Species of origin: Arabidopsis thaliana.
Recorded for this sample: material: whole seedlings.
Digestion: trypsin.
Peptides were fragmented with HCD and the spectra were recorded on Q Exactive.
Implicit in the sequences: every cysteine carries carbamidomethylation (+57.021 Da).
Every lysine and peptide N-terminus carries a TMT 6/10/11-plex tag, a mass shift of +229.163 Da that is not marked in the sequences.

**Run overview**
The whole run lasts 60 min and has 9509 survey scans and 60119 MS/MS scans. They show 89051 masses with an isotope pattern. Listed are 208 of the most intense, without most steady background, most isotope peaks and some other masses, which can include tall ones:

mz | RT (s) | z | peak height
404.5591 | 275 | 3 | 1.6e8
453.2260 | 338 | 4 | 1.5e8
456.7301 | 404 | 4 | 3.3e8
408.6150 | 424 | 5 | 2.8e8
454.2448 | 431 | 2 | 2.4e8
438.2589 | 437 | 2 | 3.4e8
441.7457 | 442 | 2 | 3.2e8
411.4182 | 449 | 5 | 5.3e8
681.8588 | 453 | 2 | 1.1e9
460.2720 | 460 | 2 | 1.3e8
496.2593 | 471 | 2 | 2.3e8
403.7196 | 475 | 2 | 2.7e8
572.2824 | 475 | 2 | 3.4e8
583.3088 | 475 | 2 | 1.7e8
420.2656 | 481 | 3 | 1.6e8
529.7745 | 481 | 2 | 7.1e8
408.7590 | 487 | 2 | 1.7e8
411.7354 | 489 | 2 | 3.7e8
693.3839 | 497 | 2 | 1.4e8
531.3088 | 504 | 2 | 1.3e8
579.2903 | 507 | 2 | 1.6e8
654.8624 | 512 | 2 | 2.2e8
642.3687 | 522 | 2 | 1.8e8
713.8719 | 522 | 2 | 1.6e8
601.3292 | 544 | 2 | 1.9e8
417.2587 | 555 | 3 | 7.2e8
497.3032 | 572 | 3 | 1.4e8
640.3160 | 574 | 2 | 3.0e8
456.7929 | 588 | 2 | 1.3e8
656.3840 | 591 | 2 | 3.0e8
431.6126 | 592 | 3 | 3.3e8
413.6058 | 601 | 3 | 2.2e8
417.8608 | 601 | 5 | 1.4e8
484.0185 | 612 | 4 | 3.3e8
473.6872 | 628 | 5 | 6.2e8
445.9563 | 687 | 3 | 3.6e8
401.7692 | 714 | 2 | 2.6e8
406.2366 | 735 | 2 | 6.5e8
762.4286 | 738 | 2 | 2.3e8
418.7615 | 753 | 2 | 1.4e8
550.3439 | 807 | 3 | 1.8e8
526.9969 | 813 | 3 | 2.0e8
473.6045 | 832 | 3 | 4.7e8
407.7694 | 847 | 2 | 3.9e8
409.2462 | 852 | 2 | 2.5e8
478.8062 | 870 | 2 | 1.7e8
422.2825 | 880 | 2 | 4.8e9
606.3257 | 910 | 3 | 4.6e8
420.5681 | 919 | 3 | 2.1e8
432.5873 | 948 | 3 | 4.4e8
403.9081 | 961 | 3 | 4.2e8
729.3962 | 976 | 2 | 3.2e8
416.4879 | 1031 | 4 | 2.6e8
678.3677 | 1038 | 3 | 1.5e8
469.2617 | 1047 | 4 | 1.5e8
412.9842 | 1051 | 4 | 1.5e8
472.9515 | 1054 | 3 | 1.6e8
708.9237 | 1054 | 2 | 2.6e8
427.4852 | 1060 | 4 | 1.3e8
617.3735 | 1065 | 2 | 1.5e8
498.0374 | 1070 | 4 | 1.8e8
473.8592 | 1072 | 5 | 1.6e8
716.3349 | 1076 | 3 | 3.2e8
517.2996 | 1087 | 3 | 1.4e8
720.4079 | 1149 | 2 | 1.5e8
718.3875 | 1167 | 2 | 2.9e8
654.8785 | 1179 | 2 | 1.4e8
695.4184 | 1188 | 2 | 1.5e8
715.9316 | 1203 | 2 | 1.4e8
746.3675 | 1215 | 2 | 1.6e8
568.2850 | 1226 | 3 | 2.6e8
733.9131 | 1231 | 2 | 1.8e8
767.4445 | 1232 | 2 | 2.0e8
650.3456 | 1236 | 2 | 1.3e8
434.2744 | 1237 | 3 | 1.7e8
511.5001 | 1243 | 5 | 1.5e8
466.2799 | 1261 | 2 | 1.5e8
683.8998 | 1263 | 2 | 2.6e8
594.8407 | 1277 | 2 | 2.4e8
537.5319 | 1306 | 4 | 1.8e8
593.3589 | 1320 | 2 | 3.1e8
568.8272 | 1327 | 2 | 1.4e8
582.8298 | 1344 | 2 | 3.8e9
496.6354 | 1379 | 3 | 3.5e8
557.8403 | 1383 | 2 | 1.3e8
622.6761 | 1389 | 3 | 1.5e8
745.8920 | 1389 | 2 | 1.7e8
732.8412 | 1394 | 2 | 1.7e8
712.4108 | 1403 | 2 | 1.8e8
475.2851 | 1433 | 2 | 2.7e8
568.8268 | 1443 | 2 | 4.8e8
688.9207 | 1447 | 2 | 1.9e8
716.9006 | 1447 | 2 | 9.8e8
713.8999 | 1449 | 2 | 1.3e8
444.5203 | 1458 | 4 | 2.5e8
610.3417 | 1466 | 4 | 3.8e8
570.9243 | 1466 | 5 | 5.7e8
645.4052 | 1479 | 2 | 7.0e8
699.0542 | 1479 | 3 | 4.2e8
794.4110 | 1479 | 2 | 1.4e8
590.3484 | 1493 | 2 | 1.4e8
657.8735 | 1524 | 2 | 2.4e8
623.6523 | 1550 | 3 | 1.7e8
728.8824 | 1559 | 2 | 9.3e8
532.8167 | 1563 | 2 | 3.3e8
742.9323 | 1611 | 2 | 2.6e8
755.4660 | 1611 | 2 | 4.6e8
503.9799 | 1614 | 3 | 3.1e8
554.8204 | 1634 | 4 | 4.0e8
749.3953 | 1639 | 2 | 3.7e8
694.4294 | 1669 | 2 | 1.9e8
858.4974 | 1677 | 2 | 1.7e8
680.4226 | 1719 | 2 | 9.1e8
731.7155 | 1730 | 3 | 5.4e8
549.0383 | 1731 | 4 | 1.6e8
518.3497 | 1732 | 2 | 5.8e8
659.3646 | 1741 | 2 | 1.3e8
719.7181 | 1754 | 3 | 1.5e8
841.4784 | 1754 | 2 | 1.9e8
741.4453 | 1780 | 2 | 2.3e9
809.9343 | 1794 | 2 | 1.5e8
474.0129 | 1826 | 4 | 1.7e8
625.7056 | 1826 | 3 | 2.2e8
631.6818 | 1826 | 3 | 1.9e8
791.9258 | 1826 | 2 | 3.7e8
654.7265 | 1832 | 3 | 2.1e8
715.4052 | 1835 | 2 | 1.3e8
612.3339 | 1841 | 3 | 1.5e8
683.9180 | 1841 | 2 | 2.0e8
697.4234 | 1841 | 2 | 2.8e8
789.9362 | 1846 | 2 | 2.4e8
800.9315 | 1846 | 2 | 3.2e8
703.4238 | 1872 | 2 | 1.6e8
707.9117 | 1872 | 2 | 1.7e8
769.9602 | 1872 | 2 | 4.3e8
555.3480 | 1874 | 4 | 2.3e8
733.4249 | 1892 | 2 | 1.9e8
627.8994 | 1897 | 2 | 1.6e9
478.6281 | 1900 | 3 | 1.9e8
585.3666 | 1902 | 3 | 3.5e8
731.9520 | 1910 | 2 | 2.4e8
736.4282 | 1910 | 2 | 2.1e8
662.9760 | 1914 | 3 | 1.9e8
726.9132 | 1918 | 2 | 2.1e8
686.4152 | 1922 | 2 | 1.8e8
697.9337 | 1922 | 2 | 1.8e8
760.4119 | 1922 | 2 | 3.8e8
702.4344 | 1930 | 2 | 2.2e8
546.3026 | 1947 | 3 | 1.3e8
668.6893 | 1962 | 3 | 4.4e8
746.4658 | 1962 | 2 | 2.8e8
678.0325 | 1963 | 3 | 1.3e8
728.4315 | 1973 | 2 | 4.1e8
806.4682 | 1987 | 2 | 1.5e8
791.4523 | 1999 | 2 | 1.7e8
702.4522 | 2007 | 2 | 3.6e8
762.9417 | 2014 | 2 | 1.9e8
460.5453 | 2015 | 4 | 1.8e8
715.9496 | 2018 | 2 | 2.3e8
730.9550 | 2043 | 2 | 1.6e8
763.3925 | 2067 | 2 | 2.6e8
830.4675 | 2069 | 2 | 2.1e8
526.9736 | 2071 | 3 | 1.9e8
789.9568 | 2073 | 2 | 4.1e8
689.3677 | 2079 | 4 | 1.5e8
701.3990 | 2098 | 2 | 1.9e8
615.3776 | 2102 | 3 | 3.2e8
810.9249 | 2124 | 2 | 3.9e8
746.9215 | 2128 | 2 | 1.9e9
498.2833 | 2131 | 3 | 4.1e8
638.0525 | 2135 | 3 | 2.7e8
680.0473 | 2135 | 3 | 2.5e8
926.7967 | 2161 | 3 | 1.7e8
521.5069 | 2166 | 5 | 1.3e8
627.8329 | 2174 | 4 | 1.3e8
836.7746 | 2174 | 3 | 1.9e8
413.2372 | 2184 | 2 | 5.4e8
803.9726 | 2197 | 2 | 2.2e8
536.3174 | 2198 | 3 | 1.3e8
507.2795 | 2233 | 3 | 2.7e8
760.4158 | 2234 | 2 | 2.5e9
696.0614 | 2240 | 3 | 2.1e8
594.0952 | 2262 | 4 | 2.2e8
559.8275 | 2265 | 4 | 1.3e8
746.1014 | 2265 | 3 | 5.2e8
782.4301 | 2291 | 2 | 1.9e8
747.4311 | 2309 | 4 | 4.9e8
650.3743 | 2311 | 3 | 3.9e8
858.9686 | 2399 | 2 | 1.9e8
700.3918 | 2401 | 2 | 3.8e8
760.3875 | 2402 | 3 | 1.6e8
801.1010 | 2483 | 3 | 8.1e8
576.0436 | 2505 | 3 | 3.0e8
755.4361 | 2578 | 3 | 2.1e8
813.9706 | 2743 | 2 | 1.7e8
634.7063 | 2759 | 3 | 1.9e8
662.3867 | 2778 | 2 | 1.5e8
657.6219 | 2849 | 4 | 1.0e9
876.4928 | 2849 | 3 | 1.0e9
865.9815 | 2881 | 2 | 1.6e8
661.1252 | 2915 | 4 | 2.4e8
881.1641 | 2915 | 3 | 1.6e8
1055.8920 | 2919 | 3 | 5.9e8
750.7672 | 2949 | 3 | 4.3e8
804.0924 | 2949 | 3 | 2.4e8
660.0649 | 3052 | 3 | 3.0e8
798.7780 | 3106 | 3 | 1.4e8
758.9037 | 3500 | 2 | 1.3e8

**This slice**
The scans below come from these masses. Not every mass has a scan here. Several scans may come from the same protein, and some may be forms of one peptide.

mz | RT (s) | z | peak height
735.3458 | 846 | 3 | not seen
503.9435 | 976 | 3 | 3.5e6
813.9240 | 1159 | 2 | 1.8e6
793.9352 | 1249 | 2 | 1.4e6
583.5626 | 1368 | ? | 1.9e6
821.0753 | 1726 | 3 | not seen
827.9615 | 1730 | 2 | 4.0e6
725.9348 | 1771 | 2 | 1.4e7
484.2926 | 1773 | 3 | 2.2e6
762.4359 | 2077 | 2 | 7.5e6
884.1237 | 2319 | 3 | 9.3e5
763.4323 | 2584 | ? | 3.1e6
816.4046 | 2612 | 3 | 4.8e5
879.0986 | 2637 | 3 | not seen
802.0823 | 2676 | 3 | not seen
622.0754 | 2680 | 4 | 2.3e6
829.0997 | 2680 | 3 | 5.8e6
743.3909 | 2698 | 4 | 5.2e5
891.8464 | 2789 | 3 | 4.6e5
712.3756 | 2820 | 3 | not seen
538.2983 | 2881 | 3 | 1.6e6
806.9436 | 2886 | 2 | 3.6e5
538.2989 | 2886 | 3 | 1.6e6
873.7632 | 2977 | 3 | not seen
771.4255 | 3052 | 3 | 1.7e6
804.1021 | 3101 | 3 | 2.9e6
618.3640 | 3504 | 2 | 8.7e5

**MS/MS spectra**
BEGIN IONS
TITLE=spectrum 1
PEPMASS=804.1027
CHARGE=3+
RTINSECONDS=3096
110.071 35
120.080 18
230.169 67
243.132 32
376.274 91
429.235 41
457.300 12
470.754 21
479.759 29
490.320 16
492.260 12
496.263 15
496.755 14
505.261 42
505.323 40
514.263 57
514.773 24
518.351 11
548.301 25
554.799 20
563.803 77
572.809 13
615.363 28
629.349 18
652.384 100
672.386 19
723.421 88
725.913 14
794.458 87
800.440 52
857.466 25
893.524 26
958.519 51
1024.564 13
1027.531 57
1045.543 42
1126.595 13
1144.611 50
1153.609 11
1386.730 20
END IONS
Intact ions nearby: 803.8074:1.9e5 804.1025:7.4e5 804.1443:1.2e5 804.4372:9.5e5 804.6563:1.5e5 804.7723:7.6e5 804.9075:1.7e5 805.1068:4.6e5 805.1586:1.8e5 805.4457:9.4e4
What each peak is:
  376.274 y1+ +K
  652.384 y3+ +FE
  723.421 y4+ +A
  794.458 y5+ +A
  893.524 y6+ +V
  1024.564 y7+ +M
  1153.609 y8+ +E
  457.300 b2+ +NL
  615.363 b4+ +GT
  672.386 b5+ +G
  800.440 b6+ +Q
  857.466 b7+ +G
  958.519 b8+ +T
  1045.543 b9+ +S
  1144.611 b10+ +V
  1386.730 b12+ +LE
  1027.531 b9-H2O+
  1126.595 b10-H2O+
  243.132 int(LE)
  429.235 int(SVLE)
  120.080 immonium F
  230.169 intact tag
Matches:
  NLGTGQGTSVLEMVAAFEK 99%
Protein: Bifunctional UDP-glucose 4-epimerase and UDP-xylose 4-epimerase 1 (UGE1, Q42605)

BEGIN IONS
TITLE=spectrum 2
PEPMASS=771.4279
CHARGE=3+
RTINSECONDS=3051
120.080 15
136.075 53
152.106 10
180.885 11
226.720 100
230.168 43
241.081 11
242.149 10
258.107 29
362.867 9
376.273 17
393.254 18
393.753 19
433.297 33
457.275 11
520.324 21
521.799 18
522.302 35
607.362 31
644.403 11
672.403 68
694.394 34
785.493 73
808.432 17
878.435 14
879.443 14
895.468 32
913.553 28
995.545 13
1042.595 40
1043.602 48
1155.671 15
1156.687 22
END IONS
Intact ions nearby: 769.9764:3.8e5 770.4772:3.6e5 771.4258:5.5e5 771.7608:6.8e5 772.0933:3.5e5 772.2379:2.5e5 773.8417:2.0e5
What each peak is:
  376.273 y1+ +K
  433.297 y2+ +G
  520.324 y3+ +S
  607.362 y4+ +S
  694.394 y5+ +S
  808.432 y6+ +N
  895.468 y7+ +S
  672.403 b4+
  785.493 b5+ +L
  913.553 b6+ +Q
  1042.595 b7+ +E
  1155.671 b8+ +L
  878.435 y7-NH3+
  242.149 int(LQ)
  258.107 int(QE)
  136.075 immonium Y
  230.168 intact tag
  879.443 y7-NH3+ M+1
  1043.602 b7+ M+1
Matches:
  LESLLQELYVSNSSSGK 99%
Protein: AT3G11560 protein (At3g11560, Q8H0W4)

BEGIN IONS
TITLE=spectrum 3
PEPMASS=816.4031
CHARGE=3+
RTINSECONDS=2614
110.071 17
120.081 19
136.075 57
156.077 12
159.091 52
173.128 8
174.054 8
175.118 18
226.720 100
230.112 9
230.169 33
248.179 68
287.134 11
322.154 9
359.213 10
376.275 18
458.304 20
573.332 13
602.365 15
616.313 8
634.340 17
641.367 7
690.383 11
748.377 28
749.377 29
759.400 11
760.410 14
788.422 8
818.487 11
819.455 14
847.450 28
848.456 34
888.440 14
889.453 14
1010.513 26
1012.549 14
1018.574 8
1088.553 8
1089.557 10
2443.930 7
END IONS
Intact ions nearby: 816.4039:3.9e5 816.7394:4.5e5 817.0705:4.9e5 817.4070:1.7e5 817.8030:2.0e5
What each peak is:
  175.118 y1+ +R
  458.304 y4+ +GII
  573.332 y5+ +D
  759.400 y7+ +AD
  888.440 y8+ +E
  1088.553 y10+ +TV
  359.213 b1+ +E
  634.340 b3+ +FQ
  748.377 b4+ +N
  847.450 b5+ +V
  1010.513 b6+ +Y
  819.455 a5+
  120.081 immonium F
  136.075 immonium Y
  159.091 immonium W
  230.169 intact tag
  889.453 y8+ M+1
  1089.557 y10+ M+1
Matches:
  EFQNVYWYTVEADDGIIR 99%
Protein: ER membrane protein complex subunit 1 (AXX17_At5g11290, A0A178UCG6)

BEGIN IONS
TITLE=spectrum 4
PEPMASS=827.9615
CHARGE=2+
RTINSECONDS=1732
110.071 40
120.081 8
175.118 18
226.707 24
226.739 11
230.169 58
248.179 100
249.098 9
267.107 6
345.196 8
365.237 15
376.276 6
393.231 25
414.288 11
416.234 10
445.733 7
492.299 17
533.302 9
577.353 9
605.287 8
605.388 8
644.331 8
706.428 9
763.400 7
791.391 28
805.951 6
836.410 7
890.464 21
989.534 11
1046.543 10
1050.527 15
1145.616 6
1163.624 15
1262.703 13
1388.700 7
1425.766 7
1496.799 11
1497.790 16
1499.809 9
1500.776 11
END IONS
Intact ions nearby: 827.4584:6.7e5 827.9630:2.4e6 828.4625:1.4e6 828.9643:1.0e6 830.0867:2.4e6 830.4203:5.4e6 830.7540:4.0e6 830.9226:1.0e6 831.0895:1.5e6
What each peak is:
  175.118 y1+ +R
  533.302 y5+
  836.410 y8+ +SSE
  1050.527 y10+ +TL
  1163.624 y11+ +I
  1262.703 y12+ +V
  393.231 b1+ +Y
  492.299 b2+ +V
  605.388 b3+ +I
  706.428 b4+ +T
  644.331 y6-H2O+
  1145.616 y11-H2O+
  365.237 a1+
  230.169 intact tag
Matches:
  YVITLSSEGSTLR 99%
Protein: ER membrane protein complex subunit 1 (AXX17_At5g11290, A0A178UCG6)

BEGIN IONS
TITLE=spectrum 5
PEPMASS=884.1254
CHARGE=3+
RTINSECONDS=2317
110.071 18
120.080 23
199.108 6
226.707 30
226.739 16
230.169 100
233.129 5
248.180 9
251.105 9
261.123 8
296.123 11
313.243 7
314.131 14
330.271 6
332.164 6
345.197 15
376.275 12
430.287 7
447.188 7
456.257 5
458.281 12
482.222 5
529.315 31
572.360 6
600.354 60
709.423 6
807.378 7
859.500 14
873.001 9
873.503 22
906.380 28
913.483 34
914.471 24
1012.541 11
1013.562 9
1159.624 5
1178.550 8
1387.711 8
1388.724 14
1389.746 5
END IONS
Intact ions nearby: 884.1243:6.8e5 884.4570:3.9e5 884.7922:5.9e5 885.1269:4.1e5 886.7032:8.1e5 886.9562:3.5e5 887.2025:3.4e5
What each peak is:
  251.105 y2+ +TM
  906.380 y9+
  345.197 b1+ +D
  458.281 b2+ +L
  529.315 b3+ +A
  600.354 b4+ +A
  913.483 b7+ +PTD
  1012.541 b8+ +V
  1159.624 b9+ +F
  1387.711 b11+ +ID
  873.001 b12++ +K
  430.287 a2+
  572.360 a4+
  296.123 int(PTD-H2O)
  314.131 int(PTD)
  482.222 int(PPTGE)
  120.080 immonium F
  230.169 intact tag
Matches:
  DLAAPTDVFIDKPPTGESSTM 99%
Protein: Eukaryotic translation initiation factor 3 subunit G (AT9943_LOCUS10712, A0A7G2EKT1)

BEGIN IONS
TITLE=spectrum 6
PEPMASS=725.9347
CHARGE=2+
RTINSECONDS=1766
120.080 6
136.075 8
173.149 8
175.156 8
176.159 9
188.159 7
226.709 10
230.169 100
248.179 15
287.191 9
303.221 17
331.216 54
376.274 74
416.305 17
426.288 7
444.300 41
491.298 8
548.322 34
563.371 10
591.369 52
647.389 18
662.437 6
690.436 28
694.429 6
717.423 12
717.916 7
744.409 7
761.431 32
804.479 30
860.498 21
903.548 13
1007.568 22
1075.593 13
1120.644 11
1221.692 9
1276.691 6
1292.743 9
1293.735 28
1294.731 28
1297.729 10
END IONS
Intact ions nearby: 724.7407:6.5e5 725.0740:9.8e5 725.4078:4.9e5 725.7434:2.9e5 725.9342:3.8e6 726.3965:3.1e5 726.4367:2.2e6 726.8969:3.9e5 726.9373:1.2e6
What each peak is:
  376.274 y1+ +K
  491.298 y2+ +D
  548.322 y3+ +G
  647.389 y4+ +V
  761.431 y5+ +N
  860.498 y6+ +V
  1007.568 y7+ +F
  1120.644 y8+ +I
  331.216 b1+ +T
  444.300 b2+ +I
  591.369 b3+ +F
  690.436 b4+ +V
  804.479 b5+ +N
  903.548 b6+ +V
  1075.593 b8+ +GD
  744.409 y5-NH3+
  426.288 b2-H2O+
  303.221 a1+
  416.305 a2+
  563.371 a3+
  662.437 a4+
  717.423 parent-NH3++
  120.080 immonium F
  230.169 intact tag
  717.916 parent-NH3++ M+1
Matches:
  TIFVNVGDK 99%
Protein: ER membrane protein complex subunit 1 (AXX17_At5g11290, A0A178UCG6)

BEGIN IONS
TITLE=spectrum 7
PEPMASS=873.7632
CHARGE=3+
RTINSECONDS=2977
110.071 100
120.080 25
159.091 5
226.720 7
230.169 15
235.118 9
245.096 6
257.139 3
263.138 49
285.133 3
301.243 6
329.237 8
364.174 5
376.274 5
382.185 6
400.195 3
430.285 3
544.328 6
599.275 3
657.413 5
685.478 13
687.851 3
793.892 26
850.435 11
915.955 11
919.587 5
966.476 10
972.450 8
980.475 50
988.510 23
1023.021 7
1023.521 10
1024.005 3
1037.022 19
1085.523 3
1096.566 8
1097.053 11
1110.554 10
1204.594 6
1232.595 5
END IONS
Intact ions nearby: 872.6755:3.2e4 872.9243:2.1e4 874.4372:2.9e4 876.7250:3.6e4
What each peak is:
  263.138 y2+ +PF
  400.195 y3+ +H
  329.237 b1+ +V
  430.285 b2+ +T
  544.328 b3+ +N
  657.413 b4+ +L
  988.510 b7+ +SED
  687.851 b10++ +TRE
  793.892 b12++ +PD
  850.435 b13++ +L
  915.955 b14++ +M
  980.475 b15++ +E
  1037.022 b16++ +L
  1110.554 b17++ +F
  382.185 y3-H2O+
  301.243 a1+
  235.118 int(HP)
  257.139 int(FH-CO)
  285.133 int(FH)
  110.071 immonium H
  120.080 immonium F
  230.169 intact tag
Matches:
  VTNLSEDTREPDLMELFHPF 99%
Protein: Eukaryotic translation initiation factor 3 subunit G (AT9943_LOCUS10712, A0A7G2EKT1)

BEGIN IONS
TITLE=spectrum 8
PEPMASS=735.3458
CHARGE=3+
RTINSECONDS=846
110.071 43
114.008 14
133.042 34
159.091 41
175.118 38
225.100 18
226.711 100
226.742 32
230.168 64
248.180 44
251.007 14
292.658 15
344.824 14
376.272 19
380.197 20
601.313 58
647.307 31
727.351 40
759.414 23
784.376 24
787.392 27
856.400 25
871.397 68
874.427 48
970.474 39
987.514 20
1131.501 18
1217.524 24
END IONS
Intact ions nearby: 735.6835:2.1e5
What each peak is:
  175.118 y1+ +R
  647.307 y5+
  784.376 y6+ +H
  871.397 y7+ +S
  970.474 y8+ +V
  1217.524 y10+ +SC
  601.313 b3+ +QEN
  787.392 b4+ +W
  874.427 b5+ +S
  987.514 b6+ +L
  856.400 b5-H2O+
  225.100 int(SH)
  110.071 immonium H
  133.042 immonium C(cam)
  159.091 immonium W
  230.168 intact tag
Matches:
  QENWSLSCVSHNETQR 99%
Protein: Protoporphyrinogen oxidase 2, chloroplastic/mitochondrial (PPOX2, Q8S9J1)

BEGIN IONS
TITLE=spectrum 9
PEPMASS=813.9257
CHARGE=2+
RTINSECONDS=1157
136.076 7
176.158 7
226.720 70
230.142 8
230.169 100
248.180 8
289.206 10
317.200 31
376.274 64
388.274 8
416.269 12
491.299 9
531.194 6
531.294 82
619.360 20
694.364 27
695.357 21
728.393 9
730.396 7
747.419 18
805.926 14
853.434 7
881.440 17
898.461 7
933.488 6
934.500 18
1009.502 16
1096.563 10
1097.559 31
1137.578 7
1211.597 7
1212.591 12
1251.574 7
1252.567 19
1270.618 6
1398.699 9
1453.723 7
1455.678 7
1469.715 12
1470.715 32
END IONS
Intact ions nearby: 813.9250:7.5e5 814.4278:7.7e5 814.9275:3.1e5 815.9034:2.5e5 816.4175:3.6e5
What each peak is:
  376.274 y1+ +K
  491.299 y2+ +D
  619.360 y3+ +Q
  747.419 y4+ +Q
  933.488 y5+ +W
  1096.563 y6+ +Y
  1211.597 y7+ +D
  317.200 b1+ +S
  416.269 b2+ +V
  531.294 b3+ +D
  694.364 b4+ +Y
  1251.574 b8+
  730.396 y4-NH3+
  289.206 a1+
  388.274 a2+
  136.076 immonium Y
  230.169 intact tag
  695.357 b4+ M+1
Matches:
  SVDYWQQDK 99%
Protein: YTH domain-containing family protein (At3g13060, A0A384LL64)

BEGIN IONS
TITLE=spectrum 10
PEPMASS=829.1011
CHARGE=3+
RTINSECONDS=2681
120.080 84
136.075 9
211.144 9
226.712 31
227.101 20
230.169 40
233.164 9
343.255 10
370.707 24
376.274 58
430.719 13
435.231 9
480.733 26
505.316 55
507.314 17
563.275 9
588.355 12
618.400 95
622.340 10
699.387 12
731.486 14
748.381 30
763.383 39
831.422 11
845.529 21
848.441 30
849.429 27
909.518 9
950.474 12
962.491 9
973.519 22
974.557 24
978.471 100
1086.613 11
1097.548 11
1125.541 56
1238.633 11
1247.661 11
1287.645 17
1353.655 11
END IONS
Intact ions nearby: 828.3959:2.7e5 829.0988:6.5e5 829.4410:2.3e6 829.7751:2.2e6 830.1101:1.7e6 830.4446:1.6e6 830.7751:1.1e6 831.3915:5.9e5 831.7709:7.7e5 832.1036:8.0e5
What each peak is:
  376.274 y1+ +K
  505.316 y2+ +E
  618.400 y3+ +L
  731.486 y4+ +I
  845.529 y5+ +N
  974.557 y6+ +E
  1247.661 y9+ +DSA
  343.255 b1+ +L
  588.355 b4+ +TSG
  748.381 b5+ +C
  849.429 b6+ +T
  978.471 b7+ +E
  1125.541 b8+ +F
  1238.633 b9+ +I
  1353.655 b10+ +D
  831.422 b6-H2O+
  950.474 a7+
  1097.548 a8+
  120.080 immonium F
  230.169 intact tag
Matches:
  LTSGCTEFIDSAENILEK 99%
Protein: Conserved oligomeric Golgi complex subunit 8 (COG8, Q84K25)

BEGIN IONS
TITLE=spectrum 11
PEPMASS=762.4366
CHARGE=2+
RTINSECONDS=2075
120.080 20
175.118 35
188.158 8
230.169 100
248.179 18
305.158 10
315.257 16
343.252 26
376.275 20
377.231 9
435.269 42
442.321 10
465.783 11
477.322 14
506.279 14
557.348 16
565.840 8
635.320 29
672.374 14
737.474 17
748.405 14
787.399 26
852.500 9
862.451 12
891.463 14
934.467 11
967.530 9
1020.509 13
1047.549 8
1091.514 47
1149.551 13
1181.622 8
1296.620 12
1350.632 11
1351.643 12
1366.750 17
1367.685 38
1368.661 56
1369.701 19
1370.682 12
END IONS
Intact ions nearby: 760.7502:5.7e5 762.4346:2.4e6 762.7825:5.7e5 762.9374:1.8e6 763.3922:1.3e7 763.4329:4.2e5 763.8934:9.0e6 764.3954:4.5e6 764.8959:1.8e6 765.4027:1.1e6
What each peak is:
  376.275 y1+ +K
  477.322 y2+ +T
  737.474 y4+ +FL
  852.500 y5+ +D
  967.530 y6+ +D
  1181.622 y8+ +VD
  343.252 b1+ +L
  442.321 b2+ +V
  557.348 b3+ +D
  672.374 b4+ +D
  787.399 b5+ +D
  934.467 b6+ +F
  1047.549 b7+ +L
  315.257 a1+
  120.080 immonium F
  230.169 intact tag
Matches:
  LVDDDFLTK 99%
Protein: Uncharacterized protein T7N22.8 (T7N22.8, Q9C719)
Probably mixed in: FEELNNDLFR [z=2] - y1+ 175.118, y3+ 435.269, b2+ 506.279, b3+ 635.320, b4+ 748.405, b5+ 862.451, y7+ 891.463, y8+ 1020.509, b7+ 1091.514, y9+ 1149.551

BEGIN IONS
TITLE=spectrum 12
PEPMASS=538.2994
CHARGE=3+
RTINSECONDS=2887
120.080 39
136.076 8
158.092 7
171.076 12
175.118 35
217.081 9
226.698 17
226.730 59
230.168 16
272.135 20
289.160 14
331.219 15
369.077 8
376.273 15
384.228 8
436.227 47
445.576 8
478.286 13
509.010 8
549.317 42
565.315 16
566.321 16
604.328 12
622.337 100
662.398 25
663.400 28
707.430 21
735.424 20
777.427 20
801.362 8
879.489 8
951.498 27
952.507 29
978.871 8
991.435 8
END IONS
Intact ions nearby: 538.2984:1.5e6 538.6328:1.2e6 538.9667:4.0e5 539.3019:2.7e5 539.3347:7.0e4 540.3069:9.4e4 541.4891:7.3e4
What each peak is:
  175.118 y1+ +R
  289.160 y2+ +N
  436.227 y3+ +F
  549.317 y4+ +L
  662.398 y5+ +L
  777.427 y6+ +D
  331.219 b1+ +T
  478.286 b2+ +F
  565.315 b3+ +S
  622.337 b4+ +G
  735.424 b5+ +L
  951.498 b7+ +TD
  158.092 y1-NH3+
  272.135 y2-NH3+
  604.328 b4-H2O+
  707.430 a5+
  217.081 int(TD)
  120.080 immonium F
  230.168 intact tag
  952.507 b7+ M+1
Matches:
  TFSGLTDLLFNR 99%
Protein: Methionine aminopeptidase 1D, chloroplastic/mitochondrial (MAP1D, Q9FV50)

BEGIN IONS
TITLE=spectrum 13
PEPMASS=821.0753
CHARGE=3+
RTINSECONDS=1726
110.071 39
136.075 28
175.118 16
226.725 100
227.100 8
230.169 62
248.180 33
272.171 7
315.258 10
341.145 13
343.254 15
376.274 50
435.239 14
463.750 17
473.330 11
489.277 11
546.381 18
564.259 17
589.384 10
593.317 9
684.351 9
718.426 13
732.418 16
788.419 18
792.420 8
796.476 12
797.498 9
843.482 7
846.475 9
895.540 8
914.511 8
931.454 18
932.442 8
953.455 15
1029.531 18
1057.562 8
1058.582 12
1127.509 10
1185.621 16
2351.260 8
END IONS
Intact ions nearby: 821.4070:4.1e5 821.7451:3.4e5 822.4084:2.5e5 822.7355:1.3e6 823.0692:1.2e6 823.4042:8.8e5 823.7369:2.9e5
What each peak is:
  175.118 y1+ +R
  489.277 y5+
  931.454 y9+
  343.254 b1+ +L
  796.476 b5+
  895.540 b6+ +V
  684.351 b10++
  315.258 a1+
  110.071 immonium H
  136.075 immonium Y
  230.169 intact tag
  932.442 y9+ M+1
Matches:
  LPELNVYGHDYPTEDGSAVR 90%
Protein: Bifunctional UDP-glucose 4-epimerase and UDP-xylose 4-epimerase 1 (UGE1, Q42605)

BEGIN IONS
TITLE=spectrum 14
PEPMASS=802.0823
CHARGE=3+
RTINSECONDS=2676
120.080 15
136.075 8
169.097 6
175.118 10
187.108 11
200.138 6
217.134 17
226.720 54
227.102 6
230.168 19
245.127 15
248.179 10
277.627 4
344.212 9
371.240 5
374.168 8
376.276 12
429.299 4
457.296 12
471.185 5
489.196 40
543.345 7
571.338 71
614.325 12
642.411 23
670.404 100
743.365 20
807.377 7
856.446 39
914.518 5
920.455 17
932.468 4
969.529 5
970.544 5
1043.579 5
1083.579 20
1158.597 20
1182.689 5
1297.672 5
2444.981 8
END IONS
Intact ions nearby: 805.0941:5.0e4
What each peak is:
  175.118 y1+ +R
  807.377 y6+
  920.455 y7+ +L
  344.212 b1+ +N
  457.296 b2+ +L
  571.338 b3+ +N
  670.404 b4+ +V
  914.518 b6+ +PF
  1043.579 b7+ +E
  1158.597 b8+ +D
  371.240 y3-CH4SO+
  614.325 y5-CH4SO+
  743.365 y6-CH4SO+
  856.446 y7-CH4SO+
  969.529 y8-CH4SO+
  1083.579 y9-CH4SO+
  1297.672 y11-CH4SO+
  429.299 a2+
  543.345 a3+
  642.411 a4+
  217.134 int(PF-CO)
  245.127 int(PF)
  374.168 int(PFE)
  489.196 int(PFED)
  120.080 immonium F
  230.168 intact tag
  970.544 y8-CH4SO+ M+1
Matches:
  NLNVPFEDVNILENEM(+15.99)LR 99%
Protein: Monothiol glutaredoxin-S14, chloroplastic (GRXS14, Q84Y95)

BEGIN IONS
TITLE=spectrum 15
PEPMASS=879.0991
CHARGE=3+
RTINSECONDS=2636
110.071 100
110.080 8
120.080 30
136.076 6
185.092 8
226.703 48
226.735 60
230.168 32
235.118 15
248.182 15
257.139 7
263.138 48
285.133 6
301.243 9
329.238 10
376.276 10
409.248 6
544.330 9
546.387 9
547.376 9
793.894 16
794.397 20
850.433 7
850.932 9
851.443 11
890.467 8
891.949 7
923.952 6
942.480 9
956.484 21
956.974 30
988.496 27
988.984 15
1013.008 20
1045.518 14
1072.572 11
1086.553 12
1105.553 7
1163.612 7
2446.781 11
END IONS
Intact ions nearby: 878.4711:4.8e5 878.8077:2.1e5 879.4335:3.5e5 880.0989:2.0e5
Against scan 7, the neutral mass is about 16.01 Da heavier. The peaks in common include that scan's b1+, b3+, b12++, b13++ and y2+. Shifted by that mass, divided by the ion's charge: scan 7's b14++ to 923.952.
What each peak is:
  263.138 y2+ +PF
  329.238 b1+ +V
  544.330 b3+ +TN
  793.894 b12++
  850.433 b13++ +L
  923.952 b14++ +M(+15.99)
  301.243 a1+
  110.071 immonium H
  120.080 immonium F
  230.168 intact tag
  794.397 b12++ M+1
  850.932 b13++ M+1
  851.443 b13++ M+2
Matches:
  VTNLSEDTREPDLM(+15.99)ELFHPF 90%
Protein: Eukaryotic translation initiation factor 3 subunit G (AT9943_LOCUS10712, A0A7G2EKT1)

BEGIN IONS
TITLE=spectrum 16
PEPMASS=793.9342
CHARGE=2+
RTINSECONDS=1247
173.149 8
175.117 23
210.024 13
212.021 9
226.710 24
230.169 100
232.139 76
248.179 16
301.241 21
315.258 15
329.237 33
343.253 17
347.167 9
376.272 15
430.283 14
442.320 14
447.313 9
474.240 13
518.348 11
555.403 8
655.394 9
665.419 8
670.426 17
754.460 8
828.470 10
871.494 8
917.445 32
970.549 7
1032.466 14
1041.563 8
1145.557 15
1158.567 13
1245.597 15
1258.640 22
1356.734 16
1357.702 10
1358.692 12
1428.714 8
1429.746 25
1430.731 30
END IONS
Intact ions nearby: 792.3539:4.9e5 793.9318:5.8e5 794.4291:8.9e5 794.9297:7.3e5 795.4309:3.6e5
What each peak is:
  175.117 y1+ +R
  474.240 y4+ +GNQ
  917.445 y8+
  1032.466 y9+ +D
  1145.557 y10+ +I
  1258.640 y11+ +I
  329.237 b1+ +V
  442.320 b2+ +I
  555.403 b3+ +I
  670.426 b4+ +D
  871.494 b6+ +NS
  301.241 a1+
  230.169 intact tag
Matches:
  VIIDNSLEGNQR 99%
Protein: Berberine bridge enzyme-like 22 (FAD-OXR, Q9SUC6)

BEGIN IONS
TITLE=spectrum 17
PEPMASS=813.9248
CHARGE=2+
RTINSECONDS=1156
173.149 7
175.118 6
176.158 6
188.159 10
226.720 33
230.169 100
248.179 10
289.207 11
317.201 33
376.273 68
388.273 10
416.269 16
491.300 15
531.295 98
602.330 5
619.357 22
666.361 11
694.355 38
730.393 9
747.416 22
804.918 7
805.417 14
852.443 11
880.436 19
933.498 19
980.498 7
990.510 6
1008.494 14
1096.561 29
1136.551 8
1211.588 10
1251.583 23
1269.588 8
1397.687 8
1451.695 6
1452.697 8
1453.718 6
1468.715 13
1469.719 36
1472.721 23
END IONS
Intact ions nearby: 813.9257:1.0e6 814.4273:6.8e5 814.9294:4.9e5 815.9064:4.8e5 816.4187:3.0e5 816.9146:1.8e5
Same precursor as scan 9 and at about the same time. Recurring here: that scan's b8+, y1+, y2+, y3+, y4+, y5+, y6+ and y7+.
What each peak is:
  376.273 y1+ +K
  491.300 y2+ +D
  619.357 y3+ +Q
  747.416 y4+ +Q
  933.498 y5+ +W
  1096.561 y6+ +Y
  1211.588 y7+ +D
  317.201 b1+ +S
  416.269 b2+ +V
  531.295 b3+ +D
  694.355 b4+ +Y
  880.436 b5+ +W
  1008.494 b6+ +Q
  1136.551 b7+ +Q
  1251.583 b8+ +D
  602.330 y3-NH3+
  730.393 y4-NH3+
  289.207 a1+
  388.273 a2+
  666.361 a4+
  852.443 a5+
  980.498 a6+
  804.918 parent-H2O++
  805.417 parent-NH3++
  230.169 intact tag
Matches:
  SVDYWQQDK 99%
Protein: YTH domain-containing family protein (At3g13060, A0A384LL64)

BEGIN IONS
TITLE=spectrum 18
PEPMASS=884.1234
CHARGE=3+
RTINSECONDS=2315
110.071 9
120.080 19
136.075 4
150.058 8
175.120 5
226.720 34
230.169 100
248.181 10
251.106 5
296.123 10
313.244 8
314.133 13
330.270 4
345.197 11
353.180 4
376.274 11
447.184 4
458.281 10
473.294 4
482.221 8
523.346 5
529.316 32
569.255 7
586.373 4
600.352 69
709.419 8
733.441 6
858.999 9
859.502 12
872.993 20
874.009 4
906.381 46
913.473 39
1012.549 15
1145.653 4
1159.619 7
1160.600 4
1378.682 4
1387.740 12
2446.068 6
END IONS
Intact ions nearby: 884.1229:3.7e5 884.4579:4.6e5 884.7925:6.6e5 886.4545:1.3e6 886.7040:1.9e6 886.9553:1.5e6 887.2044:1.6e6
The same precursor as scan 5 and at about the same time. Shared peaks include scan 5's b4+, b7+, b8+, b9+, b11+, b12++, y2+ and y9+.
What each peak is:
  150.058 y1+ +M
  251.106 y2+ +T
  906.381 y9+
  1378.682 y11+ +DK
  345.197 b1+ +D
  458.281 b2+ +L
  529.316 b3+ +A
  600.352 b4+ +A
  913.473 b7+ +PTD
  1012.549 b8+ +V
  1159.619 b9+ +F
  1387.740 b11+ +ID
  872.993 b12++ +K
  296.123 int(PTD-H2O)
  314.133 int(PTD)
  353.180 int(PPTG)
  473.294 int(DK)
  482.221 int(PPTGE)
  569.255 int(PPTGES)
  586.373 int(IDK)
  733.441 int(FIDK)
  120.080 immonium F
  230.169 intact tag
Matches:
  DLAAPTDVFIDKPPTGESSTM 99%
Protein: Eukaryotic translation initiation factor 3 subunit G (AT9943_LOCUS10712, A0A7G2EKT1)

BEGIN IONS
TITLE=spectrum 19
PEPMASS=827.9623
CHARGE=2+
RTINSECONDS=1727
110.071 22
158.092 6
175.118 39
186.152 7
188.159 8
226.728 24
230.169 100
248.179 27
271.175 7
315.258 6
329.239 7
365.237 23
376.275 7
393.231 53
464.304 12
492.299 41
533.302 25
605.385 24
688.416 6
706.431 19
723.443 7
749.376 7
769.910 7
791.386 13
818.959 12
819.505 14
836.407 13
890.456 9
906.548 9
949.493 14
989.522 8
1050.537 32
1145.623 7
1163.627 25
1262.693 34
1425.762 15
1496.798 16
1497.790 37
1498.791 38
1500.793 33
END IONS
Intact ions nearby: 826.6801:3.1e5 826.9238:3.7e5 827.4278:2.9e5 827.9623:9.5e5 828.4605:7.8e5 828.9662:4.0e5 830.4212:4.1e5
The same precursor as scan 4 and at about the same time. Recurring here: that scan's b3+, b4+, y1+, y5+, y8+, y10+, y11+ and y12+.
What each peak is:
  175.118 y1+ +R
  533.302 y5+
  749.376 y7+ +SE
  836.407 y8+ +S
  949.493 y9+ +L
  1050.537 y10+ +T
  1163.627 y11+ +I
  1262.693 y12+ +V
  393.231 b1+ +Y
  492.299 b2+ +V
  605.385 b3+ +I
  706.431 b4+ +T
  906.548 b6+ +LS
  158.092 y1-NH3+
  271.175 y2-NH3+
  688.416 b4-H2O+
  365.237 a1+
  464.304 a2+
  818.959 parent-H2O++
  230.169 intact tag
Matches:
  YVITLSSEGSTLR 99%
Protein: ER membrane protein complex subunit 1 (AXX17_At5g11290, A0A178UCG6)

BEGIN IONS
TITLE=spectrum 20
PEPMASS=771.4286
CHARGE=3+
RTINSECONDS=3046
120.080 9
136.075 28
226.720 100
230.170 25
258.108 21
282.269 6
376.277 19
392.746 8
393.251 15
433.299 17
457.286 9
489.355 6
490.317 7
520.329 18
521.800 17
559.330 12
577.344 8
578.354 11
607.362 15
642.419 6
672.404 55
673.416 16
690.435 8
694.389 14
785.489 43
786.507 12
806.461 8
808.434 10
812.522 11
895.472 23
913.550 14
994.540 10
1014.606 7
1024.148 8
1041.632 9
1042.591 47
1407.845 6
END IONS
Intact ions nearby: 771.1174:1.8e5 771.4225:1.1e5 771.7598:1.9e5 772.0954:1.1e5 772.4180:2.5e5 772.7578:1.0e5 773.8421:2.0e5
Same precursor as scan 2 and at about the same time. Shared peaks include that scan's b7+, y1+, y2+, y3+, y4+, y5+, y6+ and y7+.
What each peak is:
  376.277 y1+ +K
  433.299 y2+ +G
  520.329 y3+ +S
  607.362 y4+ +S
  694.389 y5+ +S
  808.434 y6+ +N
  895.472 y7+ +S
  994.540 y8+ +V
  559.330 b3+ +LES
  672.404 b4+ +L
  785.489 b5+ +L
  913.550 b6+ +Q
  1042.591 b7+ +E
  1014.606 a7+
  258.108 int(QE)
  136.075 immonium Y
  230.170 intact tag
  673.416 b4+ M+1
Matches:
  LESLLQELYVSNSSSGK 99%
Protein: AT3G11560 protein (At3g11560, Q8H0W4)

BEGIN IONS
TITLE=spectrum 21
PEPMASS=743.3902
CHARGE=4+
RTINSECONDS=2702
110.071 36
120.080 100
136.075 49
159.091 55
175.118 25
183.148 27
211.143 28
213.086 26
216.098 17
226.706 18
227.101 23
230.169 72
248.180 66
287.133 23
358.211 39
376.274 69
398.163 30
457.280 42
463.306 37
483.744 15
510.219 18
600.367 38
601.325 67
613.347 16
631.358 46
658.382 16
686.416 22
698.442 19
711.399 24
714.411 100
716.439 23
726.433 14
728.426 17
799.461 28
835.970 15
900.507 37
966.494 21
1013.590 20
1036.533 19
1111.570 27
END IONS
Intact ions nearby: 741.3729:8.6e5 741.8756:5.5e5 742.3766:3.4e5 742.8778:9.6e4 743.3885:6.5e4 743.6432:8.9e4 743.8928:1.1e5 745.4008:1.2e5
What each peak is:
  376.274 y1+ +K
  463.306 y2+ +S
  600.367 y3+ +H
  728.426 y4+ +Q
  799.461 y5+ +A
  900.507 y6+ +T
  1013.590 y7+ +L
  601.325 b3+ +AWN
  714.411 b4+ +L
  1111.570 b8+
  711.399 y4-NH3+
  966.494 b7-NH3+
  686.416 a4+
  183.148 int(LP-CO)
  211.143 int(LP)
  213.086 int(PD)
  398.163 int(PDGQ)
  110.071 immonium H
  159.091 immonium W
  230.169 intact tag
Matches:
  AWNLPDGQMVWETSLLTAQHSK 90%
Protein: ER membrane protein complex subunit 1 (AXX17_At5g11290, A0A178UCG6)

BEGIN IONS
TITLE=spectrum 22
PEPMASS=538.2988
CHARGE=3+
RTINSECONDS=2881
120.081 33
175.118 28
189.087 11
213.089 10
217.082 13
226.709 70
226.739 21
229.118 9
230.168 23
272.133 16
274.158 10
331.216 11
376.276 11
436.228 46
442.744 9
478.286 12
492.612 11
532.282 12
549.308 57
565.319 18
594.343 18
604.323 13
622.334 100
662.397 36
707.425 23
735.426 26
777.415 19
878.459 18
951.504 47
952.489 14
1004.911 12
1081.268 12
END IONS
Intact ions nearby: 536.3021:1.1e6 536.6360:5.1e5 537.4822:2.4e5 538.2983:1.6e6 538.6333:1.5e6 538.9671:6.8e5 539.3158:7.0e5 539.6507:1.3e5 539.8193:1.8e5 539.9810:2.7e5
The same precursor as scan 12 and at about the same time. Recurring here: scan 12's b4+, b5+, b7+, y1+, y3+, y4+, y5+ and y6+.
What each peak is:
  175.118 y1+ +R
  436.228 y3+ +FN
  549.308 y4+ +L
  662.397 y5+ +L
  777.415 y6+ +D
  878.459 y7+ +T
  331.216 b1+ +T
  478.286 b2+ +F
  565.319 b3+ +S
  622.334 b4+ +G
  735.426 b5+ +L
  951.504 b7+ +TD
  272.133 y2-NH3+
  604.323 b4-H2O+
  594.343 a4+
  707.425 a5+
  532.282 parent-H2O+++
  189.087 int(TD-CO)
  217.082 int(TD)
  229.118 int(DL)
  120.081 immonium F
  230.168 intact tag
Matches:
  TFSGLTDLLFNR 99%
Protein: Methionine aminopeptidase 1D, chloroplastic/mitochondrial (MAP1D, Q9FV50)

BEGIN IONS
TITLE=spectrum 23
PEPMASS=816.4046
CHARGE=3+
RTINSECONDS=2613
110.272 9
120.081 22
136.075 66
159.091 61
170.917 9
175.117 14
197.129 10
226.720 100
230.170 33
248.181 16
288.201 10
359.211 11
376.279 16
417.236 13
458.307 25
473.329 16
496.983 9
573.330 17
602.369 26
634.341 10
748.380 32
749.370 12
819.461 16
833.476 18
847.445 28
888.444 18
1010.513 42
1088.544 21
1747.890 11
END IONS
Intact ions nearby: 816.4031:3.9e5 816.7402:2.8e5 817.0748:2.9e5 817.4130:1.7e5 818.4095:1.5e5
The same precursor as scan 3 and at about the same time. Shared peaks include scan 3's b4+, b5+, b6+, y1+, y4+, y5+, y8+ and y10+.
What each peak is:
  175.117 y1+ +R
  288.201 y2+ +I
  458.307 y4+ +GI
  573.330 y5+ +D
  888.444 y8+ +EAD
  1088.544 y10+ +TV
  359.211 b1+ +E
  634.341 b3+ +FQ
  748.380 b4+ +N
  847.445 b5+ +V
  1010.513 b6+ +Y
  819.461 a5+
  120.081 immonium F
  136.075 immonium Y
  159.091 immonium W
  230.170 intact tag
Matches:
  EFQNVYWYTVEADDGIIR 99%
Protein: ER membrane protein complex subunit 1 (AXX17_At5g11290, A0A178UCG6)

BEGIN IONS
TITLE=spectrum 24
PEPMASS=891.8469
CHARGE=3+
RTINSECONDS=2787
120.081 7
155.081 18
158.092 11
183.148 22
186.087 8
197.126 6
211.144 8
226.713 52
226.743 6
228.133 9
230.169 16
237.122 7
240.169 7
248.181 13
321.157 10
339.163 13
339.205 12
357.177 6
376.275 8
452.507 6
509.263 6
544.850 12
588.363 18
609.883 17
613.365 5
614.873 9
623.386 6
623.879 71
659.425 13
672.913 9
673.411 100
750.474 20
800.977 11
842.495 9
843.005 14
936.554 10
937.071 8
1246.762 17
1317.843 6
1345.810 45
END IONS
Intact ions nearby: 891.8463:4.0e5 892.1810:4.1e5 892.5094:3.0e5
What each peak is:
  237.122 y2+ +AF
  750.474 b2+ +YK
  544.850 b5++ +PIQ
  588.363 b6++ +S
  1246.762 b7+ +A
  623.879 b7++
  1345.810 b8+ +V
  673.411 b8++
  800.977 b11++ +PGT
  936.554 b14++ +TLG
  614.873 b7-H2O++
  842.495 b12-H2O++
  843.005 b12-NH3++
  1317.843 a8+
  155.081 int(PG)
  158.092 int(NA-CO)
  183.148 int(PI-CO)
  186.087 int(NA)
  197.126 int(VP)
  211.144 int(PI)
  228.133 int(IN)
  339.205 int(PIQ)
  357.177 int(PGTT)
  120.081 immonium F
  230.169 intact tag
  937.071 b14++ M+1
Matches:
  YKPIQSAVPGTTLGPIQINAF 90%
Protein: NO-associated protein 1, chloroplastic/mitochondrial (NOA1, Q66GP9)

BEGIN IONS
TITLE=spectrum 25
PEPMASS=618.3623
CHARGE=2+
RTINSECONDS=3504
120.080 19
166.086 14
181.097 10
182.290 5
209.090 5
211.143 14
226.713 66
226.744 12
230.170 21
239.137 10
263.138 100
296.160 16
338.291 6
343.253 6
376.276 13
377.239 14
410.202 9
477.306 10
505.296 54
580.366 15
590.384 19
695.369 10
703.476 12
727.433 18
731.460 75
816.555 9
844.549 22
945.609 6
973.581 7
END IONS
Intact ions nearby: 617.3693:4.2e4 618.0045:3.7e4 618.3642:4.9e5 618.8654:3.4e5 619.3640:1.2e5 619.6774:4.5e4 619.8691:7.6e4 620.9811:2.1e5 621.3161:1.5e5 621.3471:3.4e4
What each peak is:
  166.086 y1+ +F
  263.138 y2+ +P
  377.239 b1+ +F
  505.296 b2+ +Q
  731.460 b4+ +IL
  844.549 b5+ +L
  973.581 b6+ +E
  477.306 a2+
  590.384 a3+
  703.476 a4+
  816.555 a5+
  120.080 immonium F
  230.170 intact tag
Matches:
  FQILLEPF 99%
Protein: Protoporphyrinogen oxidase 2, chloroplastic/mitochondrial (PPOX2, Q8S9J1)

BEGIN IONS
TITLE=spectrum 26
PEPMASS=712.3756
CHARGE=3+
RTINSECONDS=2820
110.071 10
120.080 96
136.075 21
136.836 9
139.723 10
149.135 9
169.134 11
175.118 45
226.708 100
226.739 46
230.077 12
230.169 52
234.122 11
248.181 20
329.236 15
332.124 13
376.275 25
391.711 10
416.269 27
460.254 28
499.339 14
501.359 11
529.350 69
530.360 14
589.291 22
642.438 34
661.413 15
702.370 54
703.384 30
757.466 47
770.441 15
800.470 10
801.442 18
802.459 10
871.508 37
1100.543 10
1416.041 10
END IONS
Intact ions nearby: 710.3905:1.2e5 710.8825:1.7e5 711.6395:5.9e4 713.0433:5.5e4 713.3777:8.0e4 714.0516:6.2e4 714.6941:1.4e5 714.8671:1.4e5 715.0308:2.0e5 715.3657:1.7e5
What each peak is:
  175.118 y1+ +R
  460.254 y4+ +AVD
  589.291 y5+ +E
  702.370 y6+ +I
  801.442 y7+ +V
  329.236 b1+ +V
  416.269 b2+ +S
  529.350 b3+ +I
  642.438 b4+ +I
  757.466 b5+ +D
  871.508 b6+ +N
  501.359 a3+
  230.077 int(DN)
  120.080 immonium F
  230.169 intact tag
  530.360 b3+ M+1
  703.384 y6+ M+1
Matches:
  VSIIDNFDNSVIEAVDR 99%
Protein: Bifunctional UDP-glucose 4-epimerase and UDP-xylose 4-epimerase 1 (UGE1, Q42605)

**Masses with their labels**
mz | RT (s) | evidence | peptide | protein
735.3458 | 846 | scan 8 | QENWSLSCVSHNETQR | PPOX2
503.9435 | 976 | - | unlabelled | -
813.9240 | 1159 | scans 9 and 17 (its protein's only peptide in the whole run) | SVDYWQQDK | YTH domain-containing family protein (A0A384LL64) (rests on one peptide)
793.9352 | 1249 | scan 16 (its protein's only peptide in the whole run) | VIIDNSLEGNQR | FAD-OXR (rests on one peptide)
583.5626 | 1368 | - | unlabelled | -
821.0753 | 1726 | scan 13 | LPELNVYGHDYPTEDGSAVR | UGE1
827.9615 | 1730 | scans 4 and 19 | YVITLSSEGSTLR | ER membrane protein complex subunit 1 (A0A178UCG6)
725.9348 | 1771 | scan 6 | TIFVNVGDK | ER membrane protein complex subunit 1 (A0A178UCG6)
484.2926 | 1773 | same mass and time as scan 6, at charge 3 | TIFVNVGDK | ER membrane protein complex subunit 1 (A0A178UCG6)
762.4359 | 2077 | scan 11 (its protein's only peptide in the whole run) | LVDDDFLTK | T7N22.8 (rests on one peptide)
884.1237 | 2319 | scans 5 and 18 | DLAAPTDVFIDKPPTGESSTM | Eukaryotic translation initiation factor 3 subunit G (A0A7G2EKT1)
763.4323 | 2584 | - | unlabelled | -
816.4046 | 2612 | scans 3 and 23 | EFQNVYWYTVEADDGIIR | ER membrane protein complex subunit 1 (A0A178UCG6)
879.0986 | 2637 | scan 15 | VTNLSEDTREPDLM(+15.99)ELFHPF | Eukaryotic translation initiation factor 3 subunit G (A0A7G2EKT1)
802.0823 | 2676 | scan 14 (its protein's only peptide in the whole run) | NLNVPFEDVNILENEM(+15.99)LR | GRXS14 (rests on one peptide)
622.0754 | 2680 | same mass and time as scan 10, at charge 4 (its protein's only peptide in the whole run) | LTSGCTEFIDSAENILEK | COG8 (rests on one peptide)
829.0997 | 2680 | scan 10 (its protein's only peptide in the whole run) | LTSGCTEFIDSAENILEK | COG8 (rests on one peptide)
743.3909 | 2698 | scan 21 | AWNLPDGQMVWETSLLTAQHSK | ER membrane protein complex subunit 1 (A0A178UCG6)
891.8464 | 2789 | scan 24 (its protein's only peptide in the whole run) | YKPIQSAVPGTTLGPIQINAF | NOA1 (rests on one peptide)
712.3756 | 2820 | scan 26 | VSIIDNFDNSVIEAVDR | UGE1
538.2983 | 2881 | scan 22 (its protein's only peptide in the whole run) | TFSGLTDLLFNR | MAP1D (rests on one peptide)
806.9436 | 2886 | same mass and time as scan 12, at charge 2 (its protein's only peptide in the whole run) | TFSGLTDLLFNR | MAP1D (rests on one peptide)
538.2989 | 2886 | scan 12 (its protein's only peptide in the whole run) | TFSGLTDLLFNR | MAP1D (rests on one peptide)
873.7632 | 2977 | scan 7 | VTNLSEDTREPDLMELFHPF | Eukaryotic translation initiation factor 3 subunit G (A0A7G2EKT1)
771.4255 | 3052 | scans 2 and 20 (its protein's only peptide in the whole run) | LESLLQELYVSNSSSGK | AT3G11560 protein (Q8H0W4) (rests on one peptide)
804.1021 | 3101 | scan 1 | NLGTGQGTSVLEMVAAFEK | UGE1
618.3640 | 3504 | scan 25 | FQILLEPF | PPOX2

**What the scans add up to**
- Scans 1, 13 and 26: 3 peptides of Bifunctional UDP-glucose 4-epimerase and UDP-xylose 4-epimerase 1 (UGE1, Q42605). These scans cover residues 33-49, 221-240 and 271-289 of its 351 residues.
- Scans 3, 4, 6, 19, 21 and 23: 4 peptides of ER membrane protein complex subunit 1 (AXX17_At5g11290, A0A178UCG6). These scans cover residues 96-130, 293-301 and 625-642 of its 982 residues.
- Scans 5, 7, 15 and 18: 2 peptides of Eukaryotic translation initiation factor 3 subunit G (AT9943_LOCUS10712, A0A7G2EKT1). These scans cover residues 402-422 and 462-481 of its 539 residues.
- Scans 8 and 25: 2 peptides of Protoporphyrinogen oxidase 2, chloroplastic/mitochondrial (PPOX2, Q8S9J1). These scans cover residues 131-138 and 279-294 of its 508 residues.